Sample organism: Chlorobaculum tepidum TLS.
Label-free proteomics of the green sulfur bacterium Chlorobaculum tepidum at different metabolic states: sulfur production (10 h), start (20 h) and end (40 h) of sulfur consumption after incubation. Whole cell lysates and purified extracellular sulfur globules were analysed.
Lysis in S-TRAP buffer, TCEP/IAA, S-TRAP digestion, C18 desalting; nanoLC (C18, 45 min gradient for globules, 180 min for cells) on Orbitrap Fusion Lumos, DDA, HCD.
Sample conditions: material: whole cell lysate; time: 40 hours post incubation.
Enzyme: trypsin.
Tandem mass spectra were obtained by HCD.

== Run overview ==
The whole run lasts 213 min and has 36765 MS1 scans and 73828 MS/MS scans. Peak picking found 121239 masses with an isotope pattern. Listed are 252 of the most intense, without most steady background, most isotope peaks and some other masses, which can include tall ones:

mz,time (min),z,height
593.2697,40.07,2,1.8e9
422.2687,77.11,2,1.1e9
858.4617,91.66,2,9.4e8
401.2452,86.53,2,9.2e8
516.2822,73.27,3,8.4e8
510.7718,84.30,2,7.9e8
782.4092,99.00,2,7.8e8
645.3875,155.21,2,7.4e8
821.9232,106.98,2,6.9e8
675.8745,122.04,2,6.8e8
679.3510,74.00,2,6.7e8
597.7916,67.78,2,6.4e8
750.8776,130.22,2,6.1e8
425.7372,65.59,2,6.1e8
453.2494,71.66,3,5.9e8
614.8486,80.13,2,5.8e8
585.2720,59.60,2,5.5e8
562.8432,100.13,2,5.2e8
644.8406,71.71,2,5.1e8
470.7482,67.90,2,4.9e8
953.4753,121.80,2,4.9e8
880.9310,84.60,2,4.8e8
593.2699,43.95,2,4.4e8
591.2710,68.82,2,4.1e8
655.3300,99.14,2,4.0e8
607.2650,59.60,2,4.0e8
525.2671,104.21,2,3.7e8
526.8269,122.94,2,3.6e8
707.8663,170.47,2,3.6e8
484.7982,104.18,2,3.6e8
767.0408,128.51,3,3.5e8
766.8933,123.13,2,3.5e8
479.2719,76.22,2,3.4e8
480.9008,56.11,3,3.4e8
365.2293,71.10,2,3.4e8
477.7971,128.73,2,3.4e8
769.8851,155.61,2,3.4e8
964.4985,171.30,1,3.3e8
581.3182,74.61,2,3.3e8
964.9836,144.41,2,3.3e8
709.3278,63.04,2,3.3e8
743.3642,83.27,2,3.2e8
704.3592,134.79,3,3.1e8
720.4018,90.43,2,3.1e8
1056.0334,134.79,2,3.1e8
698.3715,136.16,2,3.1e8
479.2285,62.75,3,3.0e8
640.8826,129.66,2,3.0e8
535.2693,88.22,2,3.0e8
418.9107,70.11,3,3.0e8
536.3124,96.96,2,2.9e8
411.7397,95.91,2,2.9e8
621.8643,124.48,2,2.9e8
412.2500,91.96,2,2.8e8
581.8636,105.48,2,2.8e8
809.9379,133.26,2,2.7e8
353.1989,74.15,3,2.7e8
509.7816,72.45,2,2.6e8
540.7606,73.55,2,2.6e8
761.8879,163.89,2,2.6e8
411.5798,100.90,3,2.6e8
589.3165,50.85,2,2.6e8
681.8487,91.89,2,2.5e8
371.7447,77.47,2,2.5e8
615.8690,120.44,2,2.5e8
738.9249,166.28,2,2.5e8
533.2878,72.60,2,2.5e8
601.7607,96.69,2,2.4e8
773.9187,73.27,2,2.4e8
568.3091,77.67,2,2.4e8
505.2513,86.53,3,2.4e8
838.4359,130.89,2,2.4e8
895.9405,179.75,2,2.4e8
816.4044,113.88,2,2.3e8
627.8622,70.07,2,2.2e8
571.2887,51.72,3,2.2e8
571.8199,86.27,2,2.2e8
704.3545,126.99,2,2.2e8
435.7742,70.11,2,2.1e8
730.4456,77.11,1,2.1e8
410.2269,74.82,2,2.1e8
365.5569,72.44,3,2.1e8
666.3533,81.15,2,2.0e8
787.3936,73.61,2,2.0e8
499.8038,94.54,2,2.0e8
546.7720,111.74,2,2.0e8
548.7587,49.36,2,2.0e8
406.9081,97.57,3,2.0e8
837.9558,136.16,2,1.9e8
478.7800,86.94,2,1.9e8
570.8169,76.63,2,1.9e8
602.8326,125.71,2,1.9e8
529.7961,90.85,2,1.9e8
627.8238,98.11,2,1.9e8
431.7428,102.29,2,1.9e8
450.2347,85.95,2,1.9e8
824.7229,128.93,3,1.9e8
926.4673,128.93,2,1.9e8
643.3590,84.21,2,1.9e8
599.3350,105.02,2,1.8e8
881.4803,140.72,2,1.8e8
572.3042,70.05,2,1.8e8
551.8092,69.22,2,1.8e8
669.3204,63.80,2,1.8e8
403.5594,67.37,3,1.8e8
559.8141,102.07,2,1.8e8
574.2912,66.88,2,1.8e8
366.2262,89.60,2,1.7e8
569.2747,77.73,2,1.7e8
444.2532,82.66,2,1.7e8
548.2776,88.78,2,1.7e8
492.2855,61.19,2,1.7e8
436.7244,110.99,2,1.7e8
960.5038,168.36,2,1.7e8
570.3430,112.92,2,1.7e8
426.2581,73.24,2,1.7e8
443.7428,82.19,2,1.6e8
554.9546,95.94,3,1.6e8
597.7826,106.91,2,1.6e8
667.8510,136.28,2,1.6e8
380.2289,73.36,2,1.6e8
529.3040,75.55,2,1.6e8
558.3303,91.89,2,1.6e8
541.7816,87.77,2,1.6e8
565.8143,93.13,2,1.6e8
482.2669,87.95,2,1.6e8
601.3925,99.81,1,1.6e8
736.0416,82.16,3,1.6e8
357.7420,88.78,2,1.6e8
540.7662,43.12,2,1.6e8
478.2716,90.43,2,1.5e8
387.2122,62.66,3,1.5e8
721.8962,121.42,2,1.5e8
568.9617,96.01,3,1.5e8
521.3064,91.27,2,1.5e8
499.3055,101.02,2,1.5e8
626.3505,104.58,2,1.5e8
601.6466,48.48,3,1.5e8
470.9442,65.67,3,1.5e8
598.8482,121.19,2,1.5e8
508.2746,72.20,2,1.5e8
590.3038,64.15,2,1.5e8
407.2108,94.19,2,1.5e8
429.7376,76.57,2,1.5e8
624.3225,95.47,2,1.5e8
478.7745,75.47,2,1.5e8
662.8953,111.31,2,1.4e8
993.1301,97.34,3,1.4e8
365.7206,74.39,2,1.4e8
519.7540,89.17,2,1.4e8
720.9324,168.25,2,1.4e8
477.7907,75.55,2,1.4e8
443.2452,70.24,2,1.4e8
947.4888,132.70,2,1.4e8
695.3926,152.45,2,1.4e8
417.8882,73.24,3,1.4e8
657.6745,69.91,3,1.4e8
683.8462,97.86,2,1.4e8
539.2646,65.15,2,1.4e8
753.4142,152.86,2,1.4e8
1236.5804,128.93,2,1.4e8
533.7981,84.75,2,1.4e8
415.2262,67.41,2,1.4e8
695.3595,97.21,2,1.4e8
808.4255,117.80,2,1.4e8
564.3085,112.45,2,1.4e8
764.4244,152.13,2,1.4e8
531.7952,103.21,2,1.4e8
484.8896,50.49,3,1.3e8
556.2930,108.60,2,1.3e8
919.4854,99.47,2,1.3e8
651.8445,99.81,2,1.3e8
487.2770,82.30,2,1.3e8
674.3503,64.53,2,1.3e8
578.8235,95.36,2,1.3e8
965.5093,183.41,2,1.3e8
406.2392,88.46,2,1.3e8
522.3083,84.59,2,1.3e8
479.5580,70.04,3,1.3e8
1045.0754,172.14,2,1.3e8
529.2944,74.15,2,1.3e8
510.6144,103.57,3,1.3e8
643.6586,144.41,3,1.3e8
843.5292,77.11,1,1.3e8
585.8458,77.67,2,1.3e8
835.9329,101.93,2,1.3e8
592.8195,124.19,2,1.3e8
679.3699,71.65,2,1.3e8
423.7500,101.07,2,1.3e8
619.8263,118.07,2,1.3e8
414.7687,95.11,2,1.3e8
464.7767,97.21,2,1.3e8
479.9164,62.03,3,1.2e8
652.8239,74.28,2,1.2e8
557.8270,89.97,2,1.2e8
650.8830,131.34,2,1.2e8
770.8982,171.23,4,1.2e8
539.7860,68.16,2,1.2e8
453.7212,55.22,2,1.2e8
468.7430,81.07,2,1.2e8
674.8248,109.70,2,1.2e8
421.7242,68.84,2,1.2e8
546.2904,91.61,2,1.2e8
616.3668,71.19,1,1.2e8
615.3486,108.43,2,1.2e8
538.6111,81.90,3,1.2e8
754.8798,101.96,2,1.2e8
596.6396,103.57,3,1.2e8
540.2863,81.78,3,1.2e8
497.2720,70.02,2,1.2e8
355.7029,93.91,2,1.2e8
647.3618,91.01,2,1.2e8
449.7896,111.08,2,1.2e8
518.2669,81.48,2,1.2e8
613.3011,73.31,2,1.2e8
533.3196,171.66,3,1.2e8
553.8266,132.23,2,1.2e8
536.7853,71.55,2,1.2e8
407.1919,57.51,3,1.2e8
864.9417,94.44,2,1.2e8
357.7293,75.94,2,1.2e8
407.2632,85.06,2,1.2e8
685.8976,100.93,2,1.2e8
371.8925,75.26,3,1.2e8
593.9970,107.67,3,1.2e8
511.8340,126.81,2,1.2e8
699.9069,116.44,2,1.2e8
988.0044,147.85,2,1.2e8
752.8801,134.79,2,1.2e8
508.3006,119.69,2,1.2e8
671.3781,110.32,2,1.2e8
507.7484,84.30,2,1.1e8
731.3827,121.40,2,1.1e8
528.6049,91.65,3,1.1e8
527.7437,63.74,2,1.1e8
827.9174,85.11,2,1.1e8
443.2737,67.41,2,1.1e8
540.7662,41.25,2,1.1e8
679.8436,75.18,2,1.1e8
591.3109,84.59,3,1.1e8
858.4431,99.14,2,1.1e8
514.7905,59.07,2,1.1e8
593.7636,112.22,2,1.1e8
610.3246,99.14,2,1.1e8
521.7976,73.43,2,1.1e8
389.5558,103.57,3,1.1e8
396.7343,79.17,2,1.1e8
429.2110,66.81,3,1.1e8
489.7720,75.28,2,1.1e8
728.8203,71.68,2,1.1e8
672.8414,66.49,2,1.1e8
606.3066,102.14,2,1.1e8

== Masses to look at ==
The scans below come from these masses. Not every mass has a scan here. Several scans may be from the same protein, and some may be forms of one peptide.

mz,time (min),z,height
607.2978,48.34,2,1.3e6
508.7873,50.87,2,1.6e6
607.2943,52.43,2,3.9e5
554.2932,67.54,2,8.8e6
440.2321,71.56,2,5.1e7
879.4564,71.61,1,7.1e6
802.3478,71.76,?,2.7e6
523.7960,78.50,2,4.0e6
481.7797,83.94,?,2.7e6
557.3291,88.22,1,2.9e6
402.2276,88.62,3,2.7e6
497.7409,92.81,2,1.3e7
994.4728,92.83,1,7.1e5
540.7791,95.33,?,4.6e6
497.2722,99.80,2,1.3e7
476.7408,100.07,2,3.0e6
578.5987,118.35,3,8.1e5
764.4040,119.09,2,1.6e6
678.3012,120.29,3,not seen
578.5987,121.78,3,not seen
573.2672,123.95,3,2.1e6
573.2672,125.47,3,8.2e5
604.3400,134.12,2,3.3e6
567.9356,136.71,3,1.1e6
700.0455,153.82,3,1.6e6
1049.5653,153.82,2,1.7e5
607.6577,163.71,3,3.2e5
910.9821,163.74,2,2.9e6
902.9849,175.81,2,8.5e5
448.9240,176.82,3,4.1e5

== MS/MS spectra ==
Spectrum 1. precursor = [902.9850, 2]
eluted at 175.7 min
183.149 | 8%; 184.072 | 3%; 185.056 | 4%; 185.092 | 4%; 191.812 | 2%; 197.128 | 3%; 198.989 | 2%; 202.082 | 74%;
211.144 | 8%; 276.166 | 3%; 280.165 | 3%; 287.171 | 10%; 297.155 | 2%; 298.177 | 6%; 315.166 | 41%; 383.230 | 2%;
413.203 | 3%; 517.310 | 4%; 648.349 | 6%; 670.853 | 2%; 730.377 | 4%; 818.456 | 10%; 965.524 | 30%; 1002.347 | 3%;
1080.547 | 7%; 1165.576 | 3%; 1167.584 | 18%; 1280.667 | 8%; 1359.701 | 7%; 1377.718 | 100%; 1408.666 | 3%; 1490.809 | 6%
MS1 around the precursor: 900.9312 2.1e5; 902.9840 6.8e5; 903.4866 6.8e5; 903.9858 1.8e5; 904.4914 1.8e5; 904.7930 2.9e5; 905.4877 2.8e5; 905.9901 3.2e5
Match: SNILPLSDFGIMQITR
Probability correct: 99%
Other contenders: none close
Marked peaks: int LP-CO 183.149; b2-H2O 184.072; b2-NH3 185.056; b2 202.082; int LP 211.144; y2 276.166; int PLS-H2O 280.165; a3 287.171; b3-H2O 297.155; int PLS 298.177; b3 315.166; int PLSD 413.203; y4 517.310; y5 648.349; y7 818.456; y8 965.524; y9 1080.547; y10 1167.584; y11 1280.667; y12-H2O 1359.701; y12 1377.718; y13 1490.809

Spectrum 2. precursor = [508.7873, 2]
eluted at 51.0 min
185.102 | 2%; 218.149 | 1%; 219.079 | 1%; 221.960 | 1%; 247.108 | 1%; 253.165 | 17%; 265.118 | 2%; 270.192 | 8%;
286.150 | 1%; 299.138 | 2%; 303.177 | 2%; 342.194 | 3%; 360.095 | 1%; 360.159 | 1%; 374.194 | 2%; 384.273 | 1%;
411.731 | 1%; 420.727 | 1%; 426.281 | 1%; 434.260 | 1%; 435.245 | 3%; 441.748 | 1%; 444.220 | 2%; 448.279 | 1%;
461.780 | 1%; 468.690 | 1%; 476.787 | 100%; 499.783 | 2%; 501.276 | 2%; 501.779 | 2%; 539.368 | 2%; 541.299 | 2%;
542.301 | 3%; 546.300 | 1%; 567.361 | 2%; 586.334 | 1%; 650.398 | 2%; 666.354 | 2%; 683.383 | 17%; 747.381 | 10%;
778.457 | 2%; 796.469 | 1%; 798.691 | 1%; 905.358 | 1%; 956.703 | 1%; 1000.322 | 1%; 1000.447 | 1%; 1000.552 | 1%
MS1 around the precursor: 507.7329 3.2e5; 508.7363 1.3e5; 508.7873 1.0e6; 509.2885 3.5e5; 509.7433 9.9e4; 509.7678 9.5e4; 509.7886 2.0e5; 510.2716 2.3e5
Match: IRPSLM[Oxidation]QR
Probability correct: 90%
Other contenders: none close
Marked peaks: b2-NH3 253.165; b2 270.192; y2-NH3 286.150; y2 303.177; y6-CH4SO^2 342.194; y6^2 374.194; prec-CH4SO^2 476.787; prec-H2O^2 499.783; a5 539.368; b5 567.361; y5-CH4SO 586.334; b6-CH4SO 650.398; y6-CH4SO 683.383; y6 747.381; b7-CH4SO 778.457

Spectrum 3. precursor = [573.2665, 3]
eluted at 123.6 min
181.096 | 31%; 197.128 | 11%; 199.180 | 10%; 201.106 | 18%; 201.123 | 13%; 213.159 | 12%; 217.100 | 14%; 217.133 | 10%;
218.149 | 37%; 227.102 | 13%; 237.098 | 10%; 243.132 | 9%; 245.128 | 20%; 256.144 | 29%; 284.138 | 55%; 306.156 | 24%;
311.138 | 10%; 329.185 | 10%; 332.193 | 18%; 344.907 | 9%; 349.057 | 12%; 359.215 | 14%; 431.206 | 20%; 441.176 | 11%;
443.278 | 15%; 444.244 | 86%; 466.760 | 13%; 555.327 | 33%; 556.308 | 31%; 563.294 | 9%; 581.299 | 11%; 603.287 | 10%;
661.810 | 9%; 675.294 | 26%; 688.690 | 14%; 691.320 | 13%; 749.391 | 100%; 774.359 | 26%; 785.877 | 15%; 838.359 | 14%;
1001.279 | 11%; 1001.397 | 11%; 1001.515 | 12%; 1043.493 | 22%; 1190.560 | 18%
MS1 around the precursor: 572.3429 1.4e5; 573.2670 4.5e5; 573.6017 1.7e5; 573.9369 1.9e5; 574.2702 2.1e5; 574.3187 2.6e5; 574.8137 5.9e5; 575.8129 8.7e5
Match: M[Oxidation]PPWFYMPAHPEAK
Probability correct: 99%
Other contenders: none close
Marked peaks: b2-CH4SO 181.096; y2-NH3 201.123; a2 217.100; y2 218.149; int PE 227.102; int PW-CO 256.144; int PW 284.138; int PAH 306.156; int FY 311.138; int PWF 431.206; y4 444.244; y5-H2O 563.294; y5 581.299; int PAHPEA 603.287; b5 675.294; int PPWFY 691.320; y7 749.391; b6-CH4SO 774.359; y13^2 785.877; b6 838.359; y9 1043.493; y10 1190.560

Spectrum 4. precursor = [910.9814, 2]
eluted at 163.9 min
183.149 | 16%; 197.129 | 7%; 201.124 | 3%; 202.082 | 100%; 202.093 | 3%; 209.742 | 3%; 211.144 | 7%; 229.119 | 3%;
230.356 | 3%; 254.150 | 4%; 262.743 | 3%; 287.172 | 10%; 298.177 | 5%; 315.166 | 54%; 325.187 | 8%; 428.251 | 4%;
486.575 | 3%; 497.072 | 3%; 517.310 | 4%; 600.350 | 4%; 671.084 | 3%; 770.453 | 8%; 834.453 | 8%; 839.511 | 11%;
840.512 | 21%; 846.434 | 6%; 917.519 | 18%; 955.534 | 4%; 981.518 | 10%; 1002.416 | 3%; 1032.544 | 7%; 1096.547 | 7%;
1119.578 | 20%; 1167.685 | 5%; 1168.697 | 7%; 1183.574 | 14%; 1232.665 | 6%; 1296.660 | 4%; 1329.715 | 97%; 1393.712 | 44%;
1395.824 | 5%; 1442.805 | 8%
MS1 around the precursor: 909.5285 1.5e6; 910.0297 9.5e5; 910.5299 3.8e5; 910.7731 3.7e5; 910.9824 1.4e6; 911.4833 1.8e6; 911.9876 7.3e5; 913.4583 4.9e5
Against scan 1, this peptide measures about 15.99 Da heavier. Recurring here: that scan's b2, b3 and y4. Moved by the same mass: that scan's y7 to 834.453, y8 to 981.518, y9 to 1096.547, y10 to 1183.574, y11 to 1296.660.
Match: SNILPLSDFGIM[Oxidation]QITR
Probability correct: 99%
Other contenders: none close
Marked peaks: int LP-CO 183.149; int LS 201.124; b2 202.082; int LP 211.144; a3 287.172; int PLS 298.177; b3 315.166; b4 428.251; y4 517.310; y5-CH4SO 600.350; y7-CH4SO 770.453; y7 834.453; y8-CH4SO 917.519; y8 981.518; y9-CH4SO 1032.544; y9 1096.547; y10-CH4SO 1119.578; y10 1183.574; y11-CH4SO 1232.665; y11 1296.660; y12-CH4SO 1329.715; y12 1393.712; y13-CH4SO 1442.805

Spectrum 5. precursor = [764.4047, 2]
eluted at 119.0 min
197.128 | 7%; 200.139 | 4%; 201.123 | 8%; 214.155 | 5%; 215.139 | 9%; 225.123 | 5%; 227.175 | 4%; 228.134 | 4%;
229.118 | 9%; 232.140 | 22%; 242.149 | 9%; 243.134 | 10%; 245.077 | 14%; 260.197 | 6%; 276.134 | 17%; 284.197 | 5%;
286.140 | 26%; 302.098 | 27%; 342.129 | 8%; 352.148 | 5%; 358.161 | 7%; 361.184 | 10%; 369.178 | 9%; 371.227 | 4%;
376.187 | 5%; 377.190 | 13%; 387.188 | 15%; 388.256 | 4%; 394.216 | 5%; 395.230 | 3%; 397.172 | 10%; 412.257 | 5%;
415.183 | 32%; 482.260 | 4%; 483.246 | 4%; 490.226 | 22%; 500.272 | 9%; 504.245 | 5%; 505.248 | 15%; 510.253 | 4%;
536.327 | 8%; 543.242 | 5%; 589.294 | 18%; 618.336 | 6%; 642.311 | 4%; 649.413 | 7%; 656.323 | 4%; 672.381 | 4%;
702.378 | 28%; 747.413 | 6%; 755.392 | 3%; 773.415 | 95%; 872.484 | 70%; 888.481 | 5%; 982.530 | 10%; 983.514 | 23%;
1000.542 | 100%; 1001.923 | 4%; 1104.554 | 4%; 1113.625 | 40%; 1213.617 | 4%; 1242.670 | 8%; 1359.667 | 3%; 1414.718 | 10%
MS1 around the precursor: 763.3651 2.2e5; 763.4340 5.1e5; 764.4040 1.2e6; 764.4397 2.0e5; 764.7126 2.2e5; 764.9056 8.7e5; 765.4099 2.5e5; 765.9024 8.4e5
Match: IGDEIQVALVEEGR
Probability correct: 99%
Other contenders: none close
Marked peaks: int QV-CO 200.139; int VE-CO 201.123; int IQ-CO 214.155; int EI-CO 215.139; int EI-H2O 225.123; int QV 228.134; int VE 229.118; y2 232.140; int IQ 242.149; int EI 243.134; int DE 245.077; int VAL 284.197; b3 286.140; int GDE 302.098; int DEI 358.161; y3 361.184; a4 387.188; b4-H2O 397.172; int IQVA 412.257; b4 415.183; y4 490.226; b5-H2O 510.253; y5 589.294; b6 656.323; y6 702.378; b7 755.392; y7 773.415; y8 872.484; y9-H2O 982.530; y9-NH3 983.514; y9 1000.542; y10 1113.625; y11 1242.670; y13 1414.718

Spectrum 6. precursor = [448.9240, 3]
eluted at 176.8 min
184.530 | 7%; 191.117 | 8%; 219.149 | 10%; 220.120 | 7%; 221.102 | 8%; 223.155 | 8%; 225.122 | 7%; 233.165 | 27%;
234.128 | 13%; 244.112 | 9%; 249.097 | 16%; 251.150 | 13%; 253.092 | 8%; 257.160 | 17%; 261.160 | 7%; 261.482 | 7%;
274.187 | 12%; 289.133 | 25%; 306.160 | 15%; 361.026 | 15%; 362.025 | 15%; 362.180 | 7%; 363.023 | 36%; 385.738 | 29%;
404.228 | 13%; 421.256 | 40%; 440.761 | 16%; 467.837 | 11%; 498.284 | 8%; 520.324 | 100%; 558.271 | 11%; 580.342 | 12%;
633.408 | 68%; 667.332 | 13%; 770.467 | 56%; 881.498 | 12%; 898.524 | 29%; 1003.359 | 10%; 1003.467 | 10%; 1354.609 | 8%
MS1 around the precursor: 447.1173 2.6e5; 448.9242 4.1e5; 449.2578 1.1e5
Match: WFLQHLVFVR
Probability correct: 99%
Other contenders: none close
Marked peaks: int HL-CO 223.155; int FL-CO 233.165; int HL 251.150; y2-NH3 257.160; int FL 261.160; y2 274.187; a2 306.160; y6^2 385.738; y3-NH3 404.228; y3 421.256; y4 520.324; b4-NH3 558.271; y5 633.408; y6 770.467; y7-NH3 881.498; y7 898.524

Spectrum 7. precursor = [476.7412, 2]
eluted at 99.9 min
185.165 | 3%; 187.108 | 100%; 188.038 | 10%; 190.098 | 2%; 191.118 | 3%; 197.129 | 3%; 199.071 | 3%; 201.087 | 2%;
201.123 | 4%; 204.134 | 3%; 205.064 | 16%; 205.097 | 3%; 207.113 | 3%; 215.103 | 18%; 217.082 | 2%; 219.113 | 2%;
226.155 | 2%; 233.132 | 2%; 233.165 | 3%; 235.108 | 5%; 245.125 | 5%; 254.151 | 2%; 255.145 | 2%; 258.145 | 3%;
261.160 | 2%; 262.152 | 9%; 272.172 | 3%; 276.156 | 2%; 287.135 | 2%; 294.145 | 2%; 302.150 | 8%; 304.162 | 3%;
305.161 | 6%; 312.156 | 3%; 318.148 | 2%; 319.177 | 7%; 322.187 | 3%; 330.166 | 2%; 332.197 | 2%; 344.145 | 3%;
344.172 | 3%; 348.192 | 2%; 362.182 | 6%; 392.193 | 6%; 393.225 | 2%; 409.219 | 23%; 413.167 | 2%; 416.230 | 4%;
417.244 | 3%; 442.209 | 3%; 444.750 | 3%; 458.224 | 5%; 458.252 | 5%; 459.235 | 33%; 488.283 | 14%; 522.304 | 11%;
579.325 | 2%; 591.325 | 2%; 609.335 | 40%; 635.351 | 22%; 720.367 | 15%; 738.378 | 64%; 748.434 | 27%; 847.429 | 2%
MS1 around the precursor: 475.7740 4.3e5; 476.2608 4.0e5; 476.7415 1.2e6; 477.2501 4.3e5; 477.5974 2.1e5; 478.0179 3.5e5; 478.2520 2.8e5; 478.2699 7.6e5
Match: DVESIFSR
Probability correct: 99%
Other contenders: none close
Marked peaks: a2 187.108; int ES-H2O 199.071; int SI 201.123; int FS-CO 207.113; b2 215.103; int ES 217.082; int IF-CO 233.165; int FS 235.108; y2-NH3 245.125; int IF 261.160; y2 262.152; int ESI-H2O 312.156; int ESI 330.166; b3 344.145; int SIF 348.192; y3-NH3 392.193; y3 409.219; b4-H2O 413.167; y4 522.304; y5-H2O 591.325; y5 609.335; y6-H2O 720.367; y6 738.378

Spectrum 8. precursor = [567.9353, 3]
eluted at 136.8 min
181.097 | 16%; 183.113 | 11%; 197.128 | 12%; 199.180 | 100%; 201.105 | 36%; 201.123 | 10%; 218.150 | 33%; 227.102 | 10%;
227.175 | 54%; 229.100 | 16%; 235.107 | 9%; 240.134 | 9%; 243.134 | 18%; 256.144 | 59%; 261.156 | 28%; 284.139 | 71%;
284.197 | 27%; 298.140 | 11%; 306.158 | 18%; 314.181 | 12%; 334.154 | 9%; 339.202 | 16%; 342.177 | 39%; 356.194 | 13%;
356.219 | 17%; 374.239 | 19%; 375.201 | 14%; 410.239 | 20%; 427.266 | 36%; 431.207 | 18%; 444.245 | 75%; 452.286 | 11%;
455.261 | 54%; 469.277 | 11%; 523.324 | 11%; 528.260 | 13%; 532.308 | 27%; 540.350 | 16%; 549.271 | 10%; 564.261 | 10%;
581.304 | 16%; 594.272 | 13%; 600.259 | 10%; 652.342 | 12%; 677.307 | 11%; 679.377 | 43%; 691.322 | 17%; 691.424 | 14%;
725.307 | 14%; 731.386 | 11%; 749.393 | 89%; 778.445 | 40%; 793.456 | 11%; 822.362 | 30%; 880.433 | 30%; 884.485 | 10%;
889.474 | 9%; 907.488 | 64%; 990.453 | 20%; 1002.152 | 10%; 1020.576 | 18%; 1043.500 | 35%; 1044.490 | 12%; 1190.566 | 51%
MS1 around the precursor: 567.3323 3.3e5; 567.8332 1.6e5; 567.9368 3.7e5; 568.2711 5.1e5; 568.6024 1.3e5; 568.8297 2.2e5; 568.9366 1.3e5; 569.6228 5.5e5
Against scan 3, this peptide measures about 15.99 Da lighter. Shared peaks include scan 3's y2, y4, y5, y7, y9 and y10. Moved by the same mass: scan 3's b6 to 822.362.
Match: MPPWFYMPAHPEAK
Probability correct: 99%
Other contenders: none close
Marked peaks: a2 201.105; y2-NH3 201.123; y2 218.150; b2 229.100; int PEA 298.140; int PAH 306.158; y7^2 375.201; int PWF 431.207; y4 444.245; int PPWF 528.260; y5 581.304; int PWFY 594.272; y6 652.342; int PPWFY 691.322; int PWFYM 725.307; y7-H2O 731.386; y7 749.393; b6 822.362; y8 880.433; y9 1043.500; y10 1190.566
Apparently also in the isolation window: ILEVFGTLGGK [z=2] - b2 227.175; y3 261.156; b3 356.219; y4 374.239; y6 532.308; y7 679.377; y8 778.445; y9 907.488; y10 1020.576

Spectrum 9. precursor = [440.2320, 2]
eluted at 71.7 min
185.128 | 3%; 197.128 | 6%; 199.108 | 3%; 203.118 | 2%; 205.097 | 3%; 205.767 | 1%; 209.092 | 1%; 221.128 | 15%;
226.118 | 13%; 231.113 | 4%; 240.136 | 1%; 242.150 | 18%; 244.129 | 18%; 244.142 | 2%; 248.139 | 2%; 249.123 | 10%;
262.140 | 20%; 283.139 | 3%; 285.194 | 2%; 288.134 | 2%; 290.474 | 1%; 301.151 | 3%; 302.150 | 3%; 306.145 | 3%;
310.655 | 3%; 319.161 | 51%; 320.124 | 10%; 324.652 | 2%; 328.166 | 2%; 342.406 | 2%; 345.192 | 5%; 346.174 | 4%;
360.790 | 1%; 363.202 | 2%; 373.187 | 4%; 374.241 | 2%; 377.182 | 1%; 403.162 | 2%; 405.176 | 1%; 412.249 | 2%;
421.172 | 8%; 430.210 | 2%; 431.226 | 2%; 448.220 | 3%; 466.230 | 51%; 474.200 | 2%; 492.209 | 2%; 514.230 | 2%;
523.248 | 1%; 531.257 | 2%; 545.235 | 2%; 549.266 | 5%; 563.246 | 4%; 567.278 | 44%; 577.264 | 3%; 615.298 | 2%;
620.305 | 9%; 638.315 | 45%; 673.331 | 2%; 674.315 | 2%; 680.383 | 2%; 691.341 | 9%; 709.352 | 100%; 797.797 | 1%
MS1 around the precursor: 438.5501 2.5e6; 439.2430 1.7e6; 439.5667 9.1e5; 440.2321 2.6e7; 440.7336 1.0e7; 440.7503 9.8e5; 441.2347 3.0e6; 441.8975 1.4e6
Match: GLAATFGDK
Probability correct: 99%
Other contenders: none close
Marked peaks: int LA 185.128; int FG 205.097; int TF-CO 221.128; int TF-H2O 231.113; b3 242.150; y2-H2O 244.129; int TF 249.123; y2 262.140; int TFG-H2O 288.134; y3-H2O 301.151; int TFG 306.145; y6-H2O^2 310.655; y3 319.161; int FGD 320.124; y7-H2O^2 346.174; int ATFG 377.182; int TFGD 421.172; prec-H2O^2 431.226; y4-H2O 448.220; y4 466.230; y5-H2O 549.266; y5 567.278; y6-H2O 620.305; y6 638.315; y7-H2O 691.341; y7 709.352

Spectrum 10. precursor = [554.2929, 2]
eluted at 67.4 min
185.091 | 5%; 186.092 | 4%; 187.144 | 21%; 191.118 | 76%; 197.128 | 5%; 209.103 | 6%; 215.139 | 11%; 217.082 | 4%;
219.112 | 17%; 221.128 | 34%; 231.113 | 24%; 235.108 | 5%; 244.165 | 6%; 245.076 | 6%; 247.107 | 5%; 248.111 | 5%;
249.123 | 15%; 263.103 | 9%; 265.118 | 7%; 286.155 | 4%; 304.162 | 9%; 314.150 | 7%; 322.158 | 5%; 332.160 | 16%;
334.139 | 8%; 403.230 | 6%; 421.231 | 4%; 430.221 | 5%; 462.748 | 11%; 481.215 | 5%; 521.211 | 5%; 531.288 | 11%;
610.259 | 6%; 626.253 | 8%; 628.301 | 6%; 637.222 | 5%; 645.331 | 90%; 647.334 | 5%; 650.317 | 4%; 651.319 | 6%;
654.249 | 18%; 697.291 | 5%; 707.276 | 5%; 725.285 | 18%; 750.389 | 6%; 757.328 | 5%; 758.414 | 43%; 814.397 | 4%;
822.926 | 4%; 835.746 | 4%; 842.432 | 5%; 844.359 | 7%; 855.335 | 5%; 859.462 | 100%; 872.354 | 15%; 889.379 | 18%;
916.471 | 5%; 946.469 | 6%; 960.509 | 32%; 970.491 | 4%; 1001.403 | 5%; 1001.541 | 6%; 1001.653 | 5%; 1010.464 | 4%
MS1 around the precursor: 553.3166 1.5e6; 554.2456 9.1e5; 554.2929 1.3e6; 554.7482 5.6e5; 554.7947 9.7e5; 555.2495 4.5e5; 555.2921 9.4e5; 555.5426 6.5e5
Match: FTTINQVER
Probability correct: 99%
Other contenders: none close
Marked peaks: int TI-CO 187.144; int TI-H2O 197.128; int TI 215.139; a2 221.128; b2-H2O 231.113; b2 249.123; y2 304.162; b3-H2O 332.160; y3 403.230; y7-H2O^2 421.231; y4 531.288; y5-NH3 628.301; y5 645.331; y6 758.414; y7-NH3 842.432; y7 859.462; y8 960.509

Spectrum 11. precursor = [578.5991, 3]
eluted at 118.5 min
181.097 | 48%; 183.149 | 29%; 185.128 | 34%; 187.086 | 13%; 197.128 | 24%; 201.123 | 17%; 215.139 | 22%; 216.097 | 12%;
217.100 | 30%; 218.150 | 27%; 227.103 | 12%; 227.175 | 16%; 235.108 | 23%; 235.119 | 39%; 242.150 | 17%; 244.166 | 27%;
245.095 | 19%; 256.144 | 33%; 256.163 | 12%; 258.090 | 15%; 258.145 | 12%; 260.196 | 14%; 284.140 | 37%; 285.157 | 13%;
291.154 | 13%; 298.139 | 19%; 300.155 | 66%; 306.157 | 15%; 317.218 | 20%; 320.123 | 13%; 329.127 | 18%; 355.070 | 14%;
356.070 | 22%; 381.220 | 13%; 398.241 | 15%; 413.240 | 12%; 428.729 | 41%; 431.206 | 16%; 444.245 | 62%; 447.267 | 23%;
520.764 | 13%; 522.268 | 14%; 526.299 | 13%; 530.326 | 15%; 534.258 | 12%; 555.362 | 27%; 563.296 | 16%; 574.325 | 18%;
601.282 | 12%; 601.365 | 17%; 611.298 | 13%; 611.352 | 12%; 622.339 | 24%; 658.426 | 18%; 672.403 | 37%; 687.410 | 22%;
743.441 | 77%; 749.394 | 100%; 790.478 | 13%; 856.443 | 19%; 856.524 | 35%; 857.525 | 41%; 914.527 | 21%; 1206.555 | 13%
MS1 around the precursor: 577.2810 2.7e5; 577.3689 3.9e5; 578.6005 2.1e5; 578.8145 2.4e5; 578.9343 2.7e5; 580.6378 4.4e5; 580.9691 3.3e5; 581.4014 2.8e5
Against scan 3, the neutral mass is about 16.00 Da heavier. Recurring here: that scan's y2, y4 and y7. Shifted by that mass: that scan's y10 to 1206.555.
Match: M[Oxidation]PPWFYM[Oxidation]PAHPEAK
Probability correct: 90%
Other contenders: none close
Marked peaks: b2-CH4SO 181.097; y2-NH3 201.123; a2 217.100; y2 218.150; b2 245.095; y5^2 291.154; y4 444.245; y5-H2O 563.296; b5-CH4SO 611.298; y7 749.394; y10 1206.555
Apparently also in the isolation window: ADIIAAAAAQIK [z=2] - y2 260.196; b3 300.155; b4 413.240; y5 530.326; y6 601.365; y7 672.403; y8 743.441; y9 856.524

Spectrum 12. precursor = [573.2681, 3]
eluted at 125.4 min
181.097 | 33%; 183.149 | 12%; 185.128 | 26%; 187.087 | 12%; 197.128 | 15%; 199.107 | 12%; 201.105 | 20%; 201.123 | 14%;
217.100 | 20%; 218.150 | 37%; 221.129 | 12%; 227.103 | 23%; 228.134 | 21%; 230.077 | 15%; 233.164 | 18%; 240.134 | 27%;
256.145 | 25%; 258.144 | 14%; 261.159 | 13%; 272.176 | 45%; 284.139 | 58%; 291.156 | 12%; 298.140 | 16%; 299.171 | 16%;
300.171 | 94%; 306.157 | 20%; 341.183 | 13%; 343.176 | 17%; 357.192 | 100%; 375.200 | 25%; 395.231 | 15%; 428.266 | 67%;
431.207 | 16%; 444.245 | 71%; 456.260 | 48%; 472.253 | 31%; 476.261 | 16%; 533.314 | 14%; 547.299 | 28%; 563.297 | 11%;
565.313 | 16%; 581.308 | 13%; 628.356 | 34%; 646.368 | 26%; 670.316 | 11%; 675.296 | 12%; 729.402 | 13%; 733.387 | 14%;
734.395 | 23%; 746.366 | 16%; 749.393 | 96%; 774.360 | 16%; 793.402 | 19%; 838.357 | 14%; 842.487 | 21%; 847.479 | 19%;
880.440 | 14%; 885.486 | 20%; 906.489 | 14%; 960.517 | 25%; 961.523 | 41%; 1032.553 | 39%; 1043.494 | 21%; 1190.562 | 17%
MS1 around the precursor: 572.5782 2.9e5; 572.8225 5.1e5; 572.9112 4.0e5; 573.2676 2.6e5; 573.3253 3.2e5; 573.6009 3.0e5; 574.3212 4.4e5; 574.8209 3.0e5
Same precursor as scan 3, but 2 min later. The peaks in common include scan 3's b5, b6, y2, y4, y5, y7, y9 and y10.
Match: M[Oxidation]PPWFYMPAHPEAK
Probability correct: 99%
Other contenders: none close
Marked peaks: b2-CH4SO 181.097; y2-NH3 201.123; a2 217.100; y2 218.150; y5^2 291.156; int PEA 298.140; int PAH 306.157; y7^2 375.200; int PWF 431.207; y4 444.245; y5-H2O 563.297; y5 581.308; b5 675.296; y7 749.393; b6-CH4SO 774.360; b6 838.357; y8 880.440; y9 1043.494; y10 1190.562

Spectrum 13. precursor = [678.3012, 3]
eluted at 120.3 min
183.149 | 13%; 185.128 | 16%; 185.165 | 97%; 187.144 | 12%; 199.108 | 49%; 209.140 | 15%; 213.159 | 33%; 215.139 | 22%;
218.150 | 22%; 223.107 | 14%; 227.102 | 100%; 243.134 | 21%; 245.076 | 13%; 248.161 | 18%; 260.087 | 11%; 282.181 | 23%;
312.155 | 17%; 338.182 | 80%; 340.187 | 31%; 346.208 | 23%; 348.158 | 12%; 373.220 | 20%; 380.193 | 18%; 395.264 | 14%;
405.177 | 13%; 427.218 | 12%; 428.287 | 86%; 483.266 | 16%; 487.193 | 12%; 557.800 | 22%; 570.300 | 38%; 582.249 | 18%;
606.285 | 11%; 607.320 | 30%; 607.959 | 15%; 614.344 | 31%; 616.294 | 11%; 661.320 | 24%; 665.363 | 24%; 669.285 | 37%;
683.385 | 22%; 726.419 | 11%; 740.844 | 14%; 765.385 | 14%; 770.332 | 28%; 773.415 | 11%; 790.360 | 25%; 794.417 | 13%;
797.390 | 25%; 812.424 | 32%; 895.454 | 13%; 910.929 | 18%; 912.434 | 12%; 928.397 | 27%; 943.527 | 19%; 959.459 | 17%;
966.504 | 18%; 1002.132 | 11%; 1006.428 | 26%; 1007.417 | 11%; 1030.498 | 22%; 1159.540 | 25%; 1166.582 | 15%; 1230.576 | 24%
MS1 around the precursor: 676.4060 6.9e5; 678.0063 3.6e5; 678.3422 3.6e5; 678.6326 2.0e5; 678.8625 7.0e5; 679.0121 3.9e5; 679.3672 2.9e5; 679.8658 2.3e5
Match: SDGFLHFSDVGTTSEDYR
Probability correct: 90%
Other contenders: none close
Marked peaks: b3 260.087; y2 338.182; y4 582.249; y5 669.285; y6 770.332; y8 928.397; b9 1006.428
Apparently also in the isolation window: VIPEISYAEAM[Oxidation]ELSHAGAK [z=3] - b2 213.159; y2 218.150; y4 346.208; y5 483.266; y6 570.300; y7 683.385; y8 812.424; y9 959.459; y10 1030.498; y11 1159.540; y12 1230.576

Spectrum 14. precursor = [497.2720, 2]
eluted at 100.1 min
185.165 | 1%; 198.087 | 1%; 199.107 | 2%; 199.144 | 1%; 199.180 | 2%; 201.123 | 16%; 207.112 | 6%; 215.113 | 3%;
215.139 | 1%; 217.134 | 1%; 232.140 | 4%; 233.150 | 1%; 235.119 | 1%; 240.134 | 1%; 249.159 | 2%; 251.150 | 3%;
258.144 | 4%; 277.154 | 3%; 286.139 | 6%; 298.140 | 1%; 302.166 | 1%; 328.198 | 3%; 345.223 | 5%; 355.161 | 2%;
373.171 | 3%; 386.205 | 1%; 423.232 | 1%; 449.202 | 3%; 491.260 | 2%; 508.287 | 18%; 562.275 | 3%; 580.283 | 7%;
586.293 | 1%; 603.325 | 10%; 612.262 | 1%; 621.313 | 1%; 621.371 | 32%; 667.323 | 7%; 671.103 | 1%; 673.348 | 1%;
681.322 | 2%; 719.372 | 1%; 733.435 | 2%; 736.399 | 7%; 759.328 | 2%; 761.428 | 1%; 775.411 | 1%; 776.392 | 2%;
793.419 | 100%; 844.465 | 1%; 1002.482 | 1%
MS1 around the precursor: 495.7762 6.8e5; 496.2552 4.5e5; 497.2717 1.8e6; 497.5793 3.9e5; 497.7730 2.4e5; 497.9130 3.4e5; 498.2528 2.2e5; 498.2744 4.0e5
Match: SIGDIYLGR
Probability correct: 99%
Other contenders: none close
Marked peaks: b2 201.123; y2-NH3 215.113; y2 232.140; b3-H2O 240.134; int IY-CO 249.159; b3 258.144; int IY 277.154; int IGD 286.139; y3-NH3 328.198; y3 345.223; b4-H2O 355.161; b4 373.171; int GDIY 449.202; y4-NH3 491.260; y4 508.287; y5 621.371; y6-NH3 719.372; y6 736.399; y7-H2O 775.411; y7-NH3 776.392; y7 793.419

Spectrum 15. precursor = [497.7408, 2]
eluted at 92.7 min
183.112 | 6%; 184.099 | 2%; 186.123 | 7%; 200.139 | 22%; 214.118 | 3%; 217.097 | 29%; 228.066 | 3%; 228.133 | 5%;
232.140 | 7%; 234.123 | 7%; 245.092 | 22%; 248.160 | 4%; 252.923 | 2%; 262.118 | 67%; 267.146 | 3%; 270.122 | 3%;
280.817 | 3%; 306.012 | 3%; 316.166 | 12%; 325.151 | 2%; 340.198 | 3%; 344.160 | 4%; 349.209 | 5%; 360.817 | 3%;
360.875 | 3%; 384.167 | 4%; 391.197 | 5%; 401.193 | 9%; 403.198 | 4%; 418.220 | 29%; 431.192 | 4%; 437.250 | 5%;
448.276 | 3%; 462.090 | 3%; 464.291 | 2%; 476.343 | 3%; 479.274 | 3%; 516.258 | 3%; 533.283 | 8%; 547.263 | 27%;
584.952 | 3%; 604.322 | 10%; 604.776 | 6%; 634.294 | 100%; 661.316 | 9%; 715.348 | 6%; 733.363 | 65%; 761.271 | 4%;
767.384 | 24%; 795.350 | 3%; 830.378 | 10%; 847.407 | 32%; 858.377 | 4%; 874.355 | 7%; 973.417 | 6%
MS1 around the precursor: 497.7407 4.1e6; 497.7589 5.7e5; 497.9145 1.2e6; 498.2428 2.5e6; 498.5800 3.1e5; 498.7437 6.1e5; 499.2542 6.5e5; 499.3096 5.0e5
Match: FNVSEWGR
Probability correct: 99%
Other contenders: none close
Marked peaks: int NV-CO 186.123; int NV 214.118; y2 232.140; a2 234.123; b2-NH3 245.092; b2 262.118; b3-NH3 344.160; y3-NH3 401.193; y3 418.220; b4-NH3 431.192; y4 547.263; y5 634.294; y6-H2O 715.348; y6 733.363; y7-NH3 830.378; y7 847.407

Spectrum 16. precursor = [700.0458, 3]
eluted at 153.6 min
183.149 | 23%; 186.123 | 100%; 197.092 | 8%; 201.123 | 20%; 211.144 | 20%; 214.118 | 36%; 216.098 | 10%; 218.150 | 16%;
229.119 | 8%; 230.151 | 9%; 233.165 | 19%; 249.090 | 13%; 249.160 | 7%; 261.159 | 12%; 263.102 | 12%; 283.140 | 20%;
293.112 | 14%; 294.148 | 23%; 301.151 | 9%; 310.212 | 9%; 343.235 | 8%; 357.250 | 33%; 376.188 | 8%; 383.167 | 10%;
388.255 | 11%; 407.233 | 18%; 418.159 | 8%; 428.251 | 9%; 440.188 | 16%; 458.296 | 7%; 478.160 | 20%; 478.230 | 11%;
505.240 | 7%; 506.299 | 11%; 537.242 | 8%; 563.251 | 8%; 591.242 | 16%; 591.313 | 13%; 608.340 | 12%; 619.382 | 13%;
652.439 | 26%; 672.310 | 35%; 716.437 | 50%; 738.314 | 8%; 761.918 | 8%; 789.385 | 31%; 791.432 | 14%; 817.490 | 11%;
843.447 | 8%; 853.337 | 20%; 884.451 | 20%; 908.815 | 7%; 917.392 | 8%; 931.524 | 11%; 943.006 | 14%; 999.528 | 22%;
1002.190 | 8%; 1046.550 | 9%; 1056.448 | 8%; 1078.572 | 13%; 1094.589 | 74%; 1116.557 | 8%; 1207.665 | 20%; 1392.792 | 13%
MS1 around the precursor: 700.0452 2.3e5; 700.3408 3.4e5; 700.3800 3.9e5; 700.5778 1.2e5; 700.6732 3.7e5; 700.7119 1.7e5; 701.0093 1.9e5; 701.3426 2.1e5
Match: NVSLYEGKLPLFEGYGIAK
Probability correct: 99%
Other contenders: none close
Marked peaks: a2 186.123; b2-NH3 197.092; y2-NH3 201.123; b2 214.118; y2 218.150; b3-H2O 283.140; b3 301.151; y4 388.255; int EGKL 428.251; int YEGK 478.230; y6-NH3 591.313; y6 608.340; y8 884.451; y17^2 943.006; y10 1094.589; y11 1207.665; y13 1392.792
Apparently also in the isolation window: M[Oxidation]TNDIFDISDNTPLVLM[Oxidation]K [z=3] - b2 249.090; y2 294.148; y3 407.233; b4 478.160; y4 506.299; b5 591.242; y5 619.382; y6 716.437; b6 738.314; y7 817.490; b7 853.337; y8 931.524; y9 1046.550

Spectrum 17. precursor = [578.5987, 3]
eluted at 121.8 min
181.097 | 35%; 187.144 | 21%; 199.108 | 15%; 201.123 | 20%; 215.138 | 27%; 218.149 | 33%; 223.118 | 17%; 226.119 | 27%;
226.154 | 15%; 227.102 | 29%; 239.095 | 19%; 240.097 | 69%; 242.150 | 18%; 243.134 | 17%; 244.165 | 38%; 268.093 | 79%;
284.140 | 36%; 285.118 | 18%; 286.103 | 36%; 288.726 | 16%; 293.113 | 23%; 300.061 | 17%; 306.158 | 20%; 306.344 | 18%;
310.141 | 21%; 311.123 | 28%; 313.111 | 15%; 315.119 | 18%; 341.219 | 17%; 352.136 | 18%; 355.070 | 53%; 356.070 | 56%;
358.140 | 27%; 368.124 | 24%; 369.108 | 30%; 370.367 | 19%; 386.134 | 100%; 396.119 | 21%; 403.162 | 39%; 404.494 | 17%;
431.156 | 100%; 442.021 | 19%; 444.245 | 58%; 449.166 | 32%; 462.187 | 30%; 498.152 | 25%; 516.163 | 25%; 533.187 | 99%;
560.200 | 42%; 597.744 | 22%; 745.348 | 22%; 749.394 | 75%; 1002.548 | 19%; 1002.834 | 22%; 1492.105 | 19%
The same precursor as scan 11, but 3 min later. Shared peaks include scan 11's y2, y4 and y7.
Match: M[Oxidation]PPWFYM[Oxidation]PAHPEAK
Probability correct: 90%
Other contenders: none close
Marked peaks: b2-CH4SO 181.097; y2-NH3 201.123; y2 218.149; y4 444.245; y12^2 745.348; y7 749.394

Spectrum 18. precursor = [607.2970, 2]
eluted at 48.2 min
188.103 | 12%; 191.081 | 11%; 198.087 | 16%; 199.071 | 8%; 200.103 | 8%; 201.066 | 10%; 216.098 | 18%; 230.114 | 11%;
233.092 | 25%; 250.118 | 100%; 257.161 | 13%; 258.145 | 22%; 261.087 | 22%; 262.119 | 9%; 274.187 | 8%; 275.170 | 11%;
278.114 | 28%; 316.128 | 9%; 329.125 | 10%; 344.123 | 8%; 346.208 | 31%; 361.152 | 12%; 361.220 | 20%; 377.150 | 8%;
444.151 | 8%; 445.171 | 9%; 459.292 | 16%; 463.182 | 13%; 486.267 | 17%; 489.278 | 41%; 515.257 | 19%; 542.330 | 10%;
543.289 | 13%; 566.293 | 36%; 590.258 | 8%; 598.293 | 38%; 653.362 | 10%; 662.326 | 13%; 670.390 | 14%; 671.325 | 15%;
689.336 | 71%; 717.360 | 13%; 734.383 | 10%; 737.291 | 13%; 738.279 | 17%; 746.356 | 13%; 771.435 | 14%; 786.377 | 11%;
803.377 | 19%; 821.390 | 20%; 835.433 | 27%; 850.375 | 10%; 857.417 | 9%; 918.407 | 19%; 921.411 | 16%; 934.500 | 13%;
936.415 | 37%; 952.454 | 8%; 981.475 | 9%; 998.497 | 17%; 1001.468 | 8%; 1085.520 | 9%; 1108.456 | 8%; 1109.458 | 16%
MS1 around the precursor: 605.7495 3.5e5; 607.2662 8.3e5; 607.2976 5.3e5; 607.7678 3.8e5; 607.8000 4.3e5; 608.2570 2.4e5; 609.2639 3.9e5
Match: QSYTQM[Oxidation]IAQK
Probability correct: 99%
Other contenders: none close
Marked peaks: a2 188.103; b2-H2O 198.087; b2-NH3 199.071; b2 216.098; y2-H2O 257.161; y2-NH3 258.145; y2 275.170; y3 346.208; b3-H2O 361.152; int TQM[Oxidation] 377.150; y4 459.292; b4-NH3 463.182; y5-CH4SO 542.330; b5-H2O 590.258; prec-H2O^2 598.293; y6-CH4SO 670.390; y6-NH3 717.360; y6 734.383; b6-H2O 737.291; b6-NH3 738.279; y7-CH4SO 771.435; y7 835.433; b7-H2O 850.375; b8-H2O 921.411; y8-CH4SO 934.500; y8-NH3 981.475; y8 998.497; y9 1085.520

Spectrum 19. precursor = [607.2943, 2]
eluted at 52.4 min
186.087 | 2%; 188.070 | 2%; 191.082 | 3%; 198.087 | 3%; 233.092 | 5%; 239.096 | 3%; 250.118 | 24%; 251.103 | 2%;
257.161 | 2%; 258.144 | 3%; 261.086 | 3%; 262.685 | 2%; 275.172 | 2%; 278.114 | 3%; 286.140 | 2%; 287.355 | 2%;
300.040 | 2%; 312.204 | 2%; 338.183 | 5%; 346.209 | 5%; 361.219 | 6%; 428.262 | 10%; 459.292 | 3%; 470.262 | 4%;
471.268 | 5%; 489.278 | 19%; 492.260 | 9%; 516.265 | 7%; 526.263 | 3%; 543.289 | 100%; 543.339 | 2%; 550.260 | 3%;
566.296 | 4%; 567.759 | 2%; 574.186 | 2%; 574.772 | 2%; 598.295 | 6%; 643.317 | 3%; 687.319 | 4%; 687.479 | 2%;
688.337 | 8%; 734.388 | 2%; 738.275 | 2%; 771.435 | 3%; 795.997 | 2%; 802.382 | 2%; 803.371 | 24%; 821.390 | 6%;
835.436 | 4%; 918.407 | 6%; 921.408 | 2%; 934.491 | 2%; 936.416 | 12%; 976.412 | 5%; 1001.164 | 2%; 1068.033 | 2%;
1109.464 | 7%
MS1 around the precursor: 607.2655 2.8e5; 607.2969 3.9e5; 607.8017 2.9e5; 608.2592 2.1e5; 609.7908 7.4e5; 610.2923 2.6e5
Same precursor as scan 18, but 4 min later. Shared peaks include scan 18's y2, y3, y4, y6 and y7.
Match: QSYTQM[Oxidation]IAQK
Probability correct: 90%
Other contenders: none close
Marked peaks: b2-H2O 198.087; y2-H2O 257.161; y2-NH3 258.144; y2 275.172; y3 346.209; y4 459.292; prec-H2O^2 598.295; y6 734.388; b6-NH3 738.275; y7-CH4SO 771.435; y7 835.436; b8-H2O 921.408

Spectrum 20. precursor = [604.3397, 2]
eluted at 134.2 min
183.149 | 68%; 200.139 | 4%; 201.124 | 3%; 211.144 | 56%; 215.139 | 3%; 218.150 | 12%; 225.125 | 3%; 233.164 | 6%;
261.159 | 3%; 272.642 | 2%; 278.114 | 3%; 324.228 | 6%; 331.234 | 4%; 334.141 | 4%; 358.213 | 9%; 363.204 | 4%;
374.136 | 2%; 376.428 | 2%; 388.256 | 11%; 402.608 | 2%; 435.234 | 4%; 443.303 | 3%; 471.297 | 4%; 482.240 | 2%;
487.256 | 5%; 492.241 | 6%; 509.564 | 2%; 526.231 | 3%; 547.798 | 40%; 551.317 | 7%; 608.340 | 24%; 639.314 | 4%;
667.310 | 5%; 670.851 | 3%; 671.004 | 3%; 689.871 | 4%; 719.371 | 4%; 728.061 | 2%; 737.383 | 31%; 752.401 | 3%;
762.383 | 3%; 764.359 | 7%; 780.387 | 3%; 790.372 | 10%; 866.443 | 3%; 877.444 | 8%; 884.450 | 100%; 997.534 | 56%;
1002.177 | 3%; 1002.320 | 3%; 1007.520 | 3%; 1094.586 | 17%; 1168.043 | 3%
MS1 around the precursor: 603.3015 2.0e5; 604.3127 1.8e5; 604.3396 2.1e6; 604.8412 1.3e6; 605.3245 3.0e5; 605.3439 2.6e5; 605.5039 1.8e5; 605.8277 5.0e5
Against scan 16, the neutral mass is about 890.45 Da lighter. Shared peaks include scan 16's y2, y4, y6, y8 and y10.
Match: LPLFEGYGIAK
Probability correct: 99%
Other contenders: none close
Marked peaks: a2 183.149; y2-H2O 200.139; y2-NH3 201.124; b2 211.144; y2 218.150; int LF-CO 233.164; int LF 261.159; int GYG 278.114; b3 324.228; y3 331.234; int FEG 334.141; int PLF 358.213; y4 388.256; a4 443.303; b4 471.297; int PLFE 487.256; y10^2 547.798; y5 551.317; y6 608.340; y7-H2O 719.371; y7 737.383; y8-H2O 866.443; b8 877.444; y8 884.450; y9 997.534; y10 1094.586

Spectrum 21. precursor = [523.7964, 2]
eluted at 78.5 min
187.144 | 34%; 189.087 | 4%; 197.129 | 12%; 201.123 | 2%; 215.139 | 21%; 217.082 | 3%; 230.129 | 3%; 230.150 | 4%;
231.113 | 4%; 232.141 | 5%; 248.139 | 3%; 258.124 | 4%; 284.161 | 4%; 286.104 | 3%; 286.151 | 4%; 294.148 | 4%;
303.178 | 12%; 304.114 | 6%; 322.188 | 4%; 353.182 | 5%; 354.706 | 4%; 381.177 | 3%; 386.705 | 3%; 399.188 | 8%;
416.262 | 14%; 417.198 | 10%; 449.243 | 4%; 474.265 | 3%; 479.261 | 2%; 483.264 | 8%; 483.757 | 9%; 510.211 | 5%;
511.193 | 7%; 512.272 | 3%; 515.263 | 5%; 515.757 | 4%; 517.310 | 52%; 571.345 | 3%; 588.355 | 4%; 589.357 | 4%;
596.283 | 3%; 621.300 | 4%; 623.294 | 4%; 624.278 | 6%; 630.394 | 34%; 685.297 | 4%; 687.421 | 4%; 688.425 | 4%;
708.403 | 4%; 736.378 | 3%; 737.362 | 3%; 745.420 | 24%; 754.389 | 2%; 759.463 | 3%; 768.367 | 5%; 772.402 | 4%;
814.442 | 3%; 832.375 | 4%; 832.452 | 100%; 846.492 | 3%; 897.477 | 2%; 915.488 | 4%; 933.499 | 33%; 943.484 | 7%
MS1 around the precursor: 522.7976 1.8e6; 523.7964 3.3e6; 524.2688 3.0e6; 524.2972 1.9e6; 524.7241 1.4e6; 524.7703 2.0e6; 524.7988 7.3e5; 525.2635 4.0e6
Match: LTSDITIAGR
Probability correct: 99%
Other contenders: none close
Marked peaks: a2 187.144; int TS 189.087; b2-H2O 197.129; b2 215.139; y2 232.141; b3-H2O 284.161; int TSD-H2O 286.104; y3-NH3 286.151; y3 303.178; int TSD 304.114; b4-H2O 399.188; y4 416.262; b4 417.198; b5-H2O 512.272; y5 517.310; y6 630.394; y7 745.420; y8-H2O 814.442; y8 832.452; y9-H2O 915.488; y9 933.499

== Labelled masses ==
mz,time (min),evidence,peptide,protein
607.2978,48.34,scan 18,QSYTQM[Oxidation]IAQK,cafA
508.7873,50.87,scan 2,IRPSLM[Oxidation]QR,cafA
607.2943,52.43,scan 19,QSYTQM[Oxidation]IAQK,cafA
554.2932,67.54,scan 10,FTTINQVER,cafA
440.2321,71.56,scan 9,GLAATFGDK,"Cytochrome c, putative (Q8KBS9)"
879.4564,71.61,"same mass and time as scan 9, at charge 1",GLAATFGDK,"Cytochrome c, putative (Q8KBS9)"
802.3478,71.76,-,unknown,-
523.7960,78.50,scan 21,LTSDITIAGR,cafA
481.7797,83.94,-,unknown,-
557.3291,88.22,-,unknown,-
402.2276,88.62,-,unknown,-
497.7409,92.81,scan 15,FNVSEWGR,"Cytochrome c, putative (Q8KBS9)"
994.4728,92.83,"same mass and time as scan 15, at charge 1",FNVSEWGR,"Cytochrome c, putative (Q8KBS9)"
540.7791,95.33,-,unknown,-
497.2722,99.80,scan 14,SIGDIYLGR,cafA
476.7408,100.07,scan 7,DVESIFSR,cafA
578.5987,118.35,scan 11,M[Oxidation]PPWFYM[Oxidation]PAHPEAK,"Cytochrome c, putative (Q8KBS9)"
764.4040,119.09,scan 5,IGDEIQVALVEEGR,cafA
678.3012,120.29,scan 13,SDGFLHFSDVGTTSEDYR,cafA
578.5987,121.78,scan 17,M[Oxidation]PPWFYM[Oxidation]PAHPEAK,"Cytochrome c, putative (Q8KBS9)"
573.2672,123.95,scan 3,M[Oxidation]PPWFYMPAHPEAK,"Cytochrome c, putative (Q8KBS9)"
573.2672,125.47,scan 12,M[Oxidation]PPWFYMPAHPEAK,"Cytochrome c, putative (Q8KBS9)"
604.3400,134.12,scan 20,LPLFEGYGIAK,cafA
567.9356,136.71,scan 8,MPPWFYMPAHPEAK,"Cytochrome c, putative (Q8KBS9)"
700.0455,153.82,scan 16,NVSLYEGKLPLFEGYGIAK,cafA
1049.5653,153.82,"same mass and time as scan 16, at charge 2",NVSLYEGKLPLFEGYGIAK,cafA
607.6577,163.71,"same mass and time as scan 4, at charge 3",SNILPLSDFGIM[Oxidation]QITR,cafA
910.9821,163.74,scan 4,SNILPLSDFGIM[Oxidation]QITR,cafA
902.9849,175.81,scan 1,SNILPLSDFGIMQITR,cafA
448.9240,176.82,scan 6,WFLQHLVFVR,cafA

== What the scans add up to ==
- Scans 1, 2, 4, 5, 6, 7, 10, 13, 14, 16, 18, 19, 20 and 21: 12 peptides of Ribonuclease G (cafA, Q8KAA6). These scans cover residues 14-27, 41-49, 68-85, 144-153, 176-185, 314-340, 433-448, 451-458, 476-484 and 523-532 of its 560 residues.
- Scans 3, 8, 9, 11, 12, 15 and 17: 3 peptides of Cytochrome c, putative (CT1704, Q8KBS9). These scans cover residues 85-92, 110-123 and 135-143 of its 153 residues.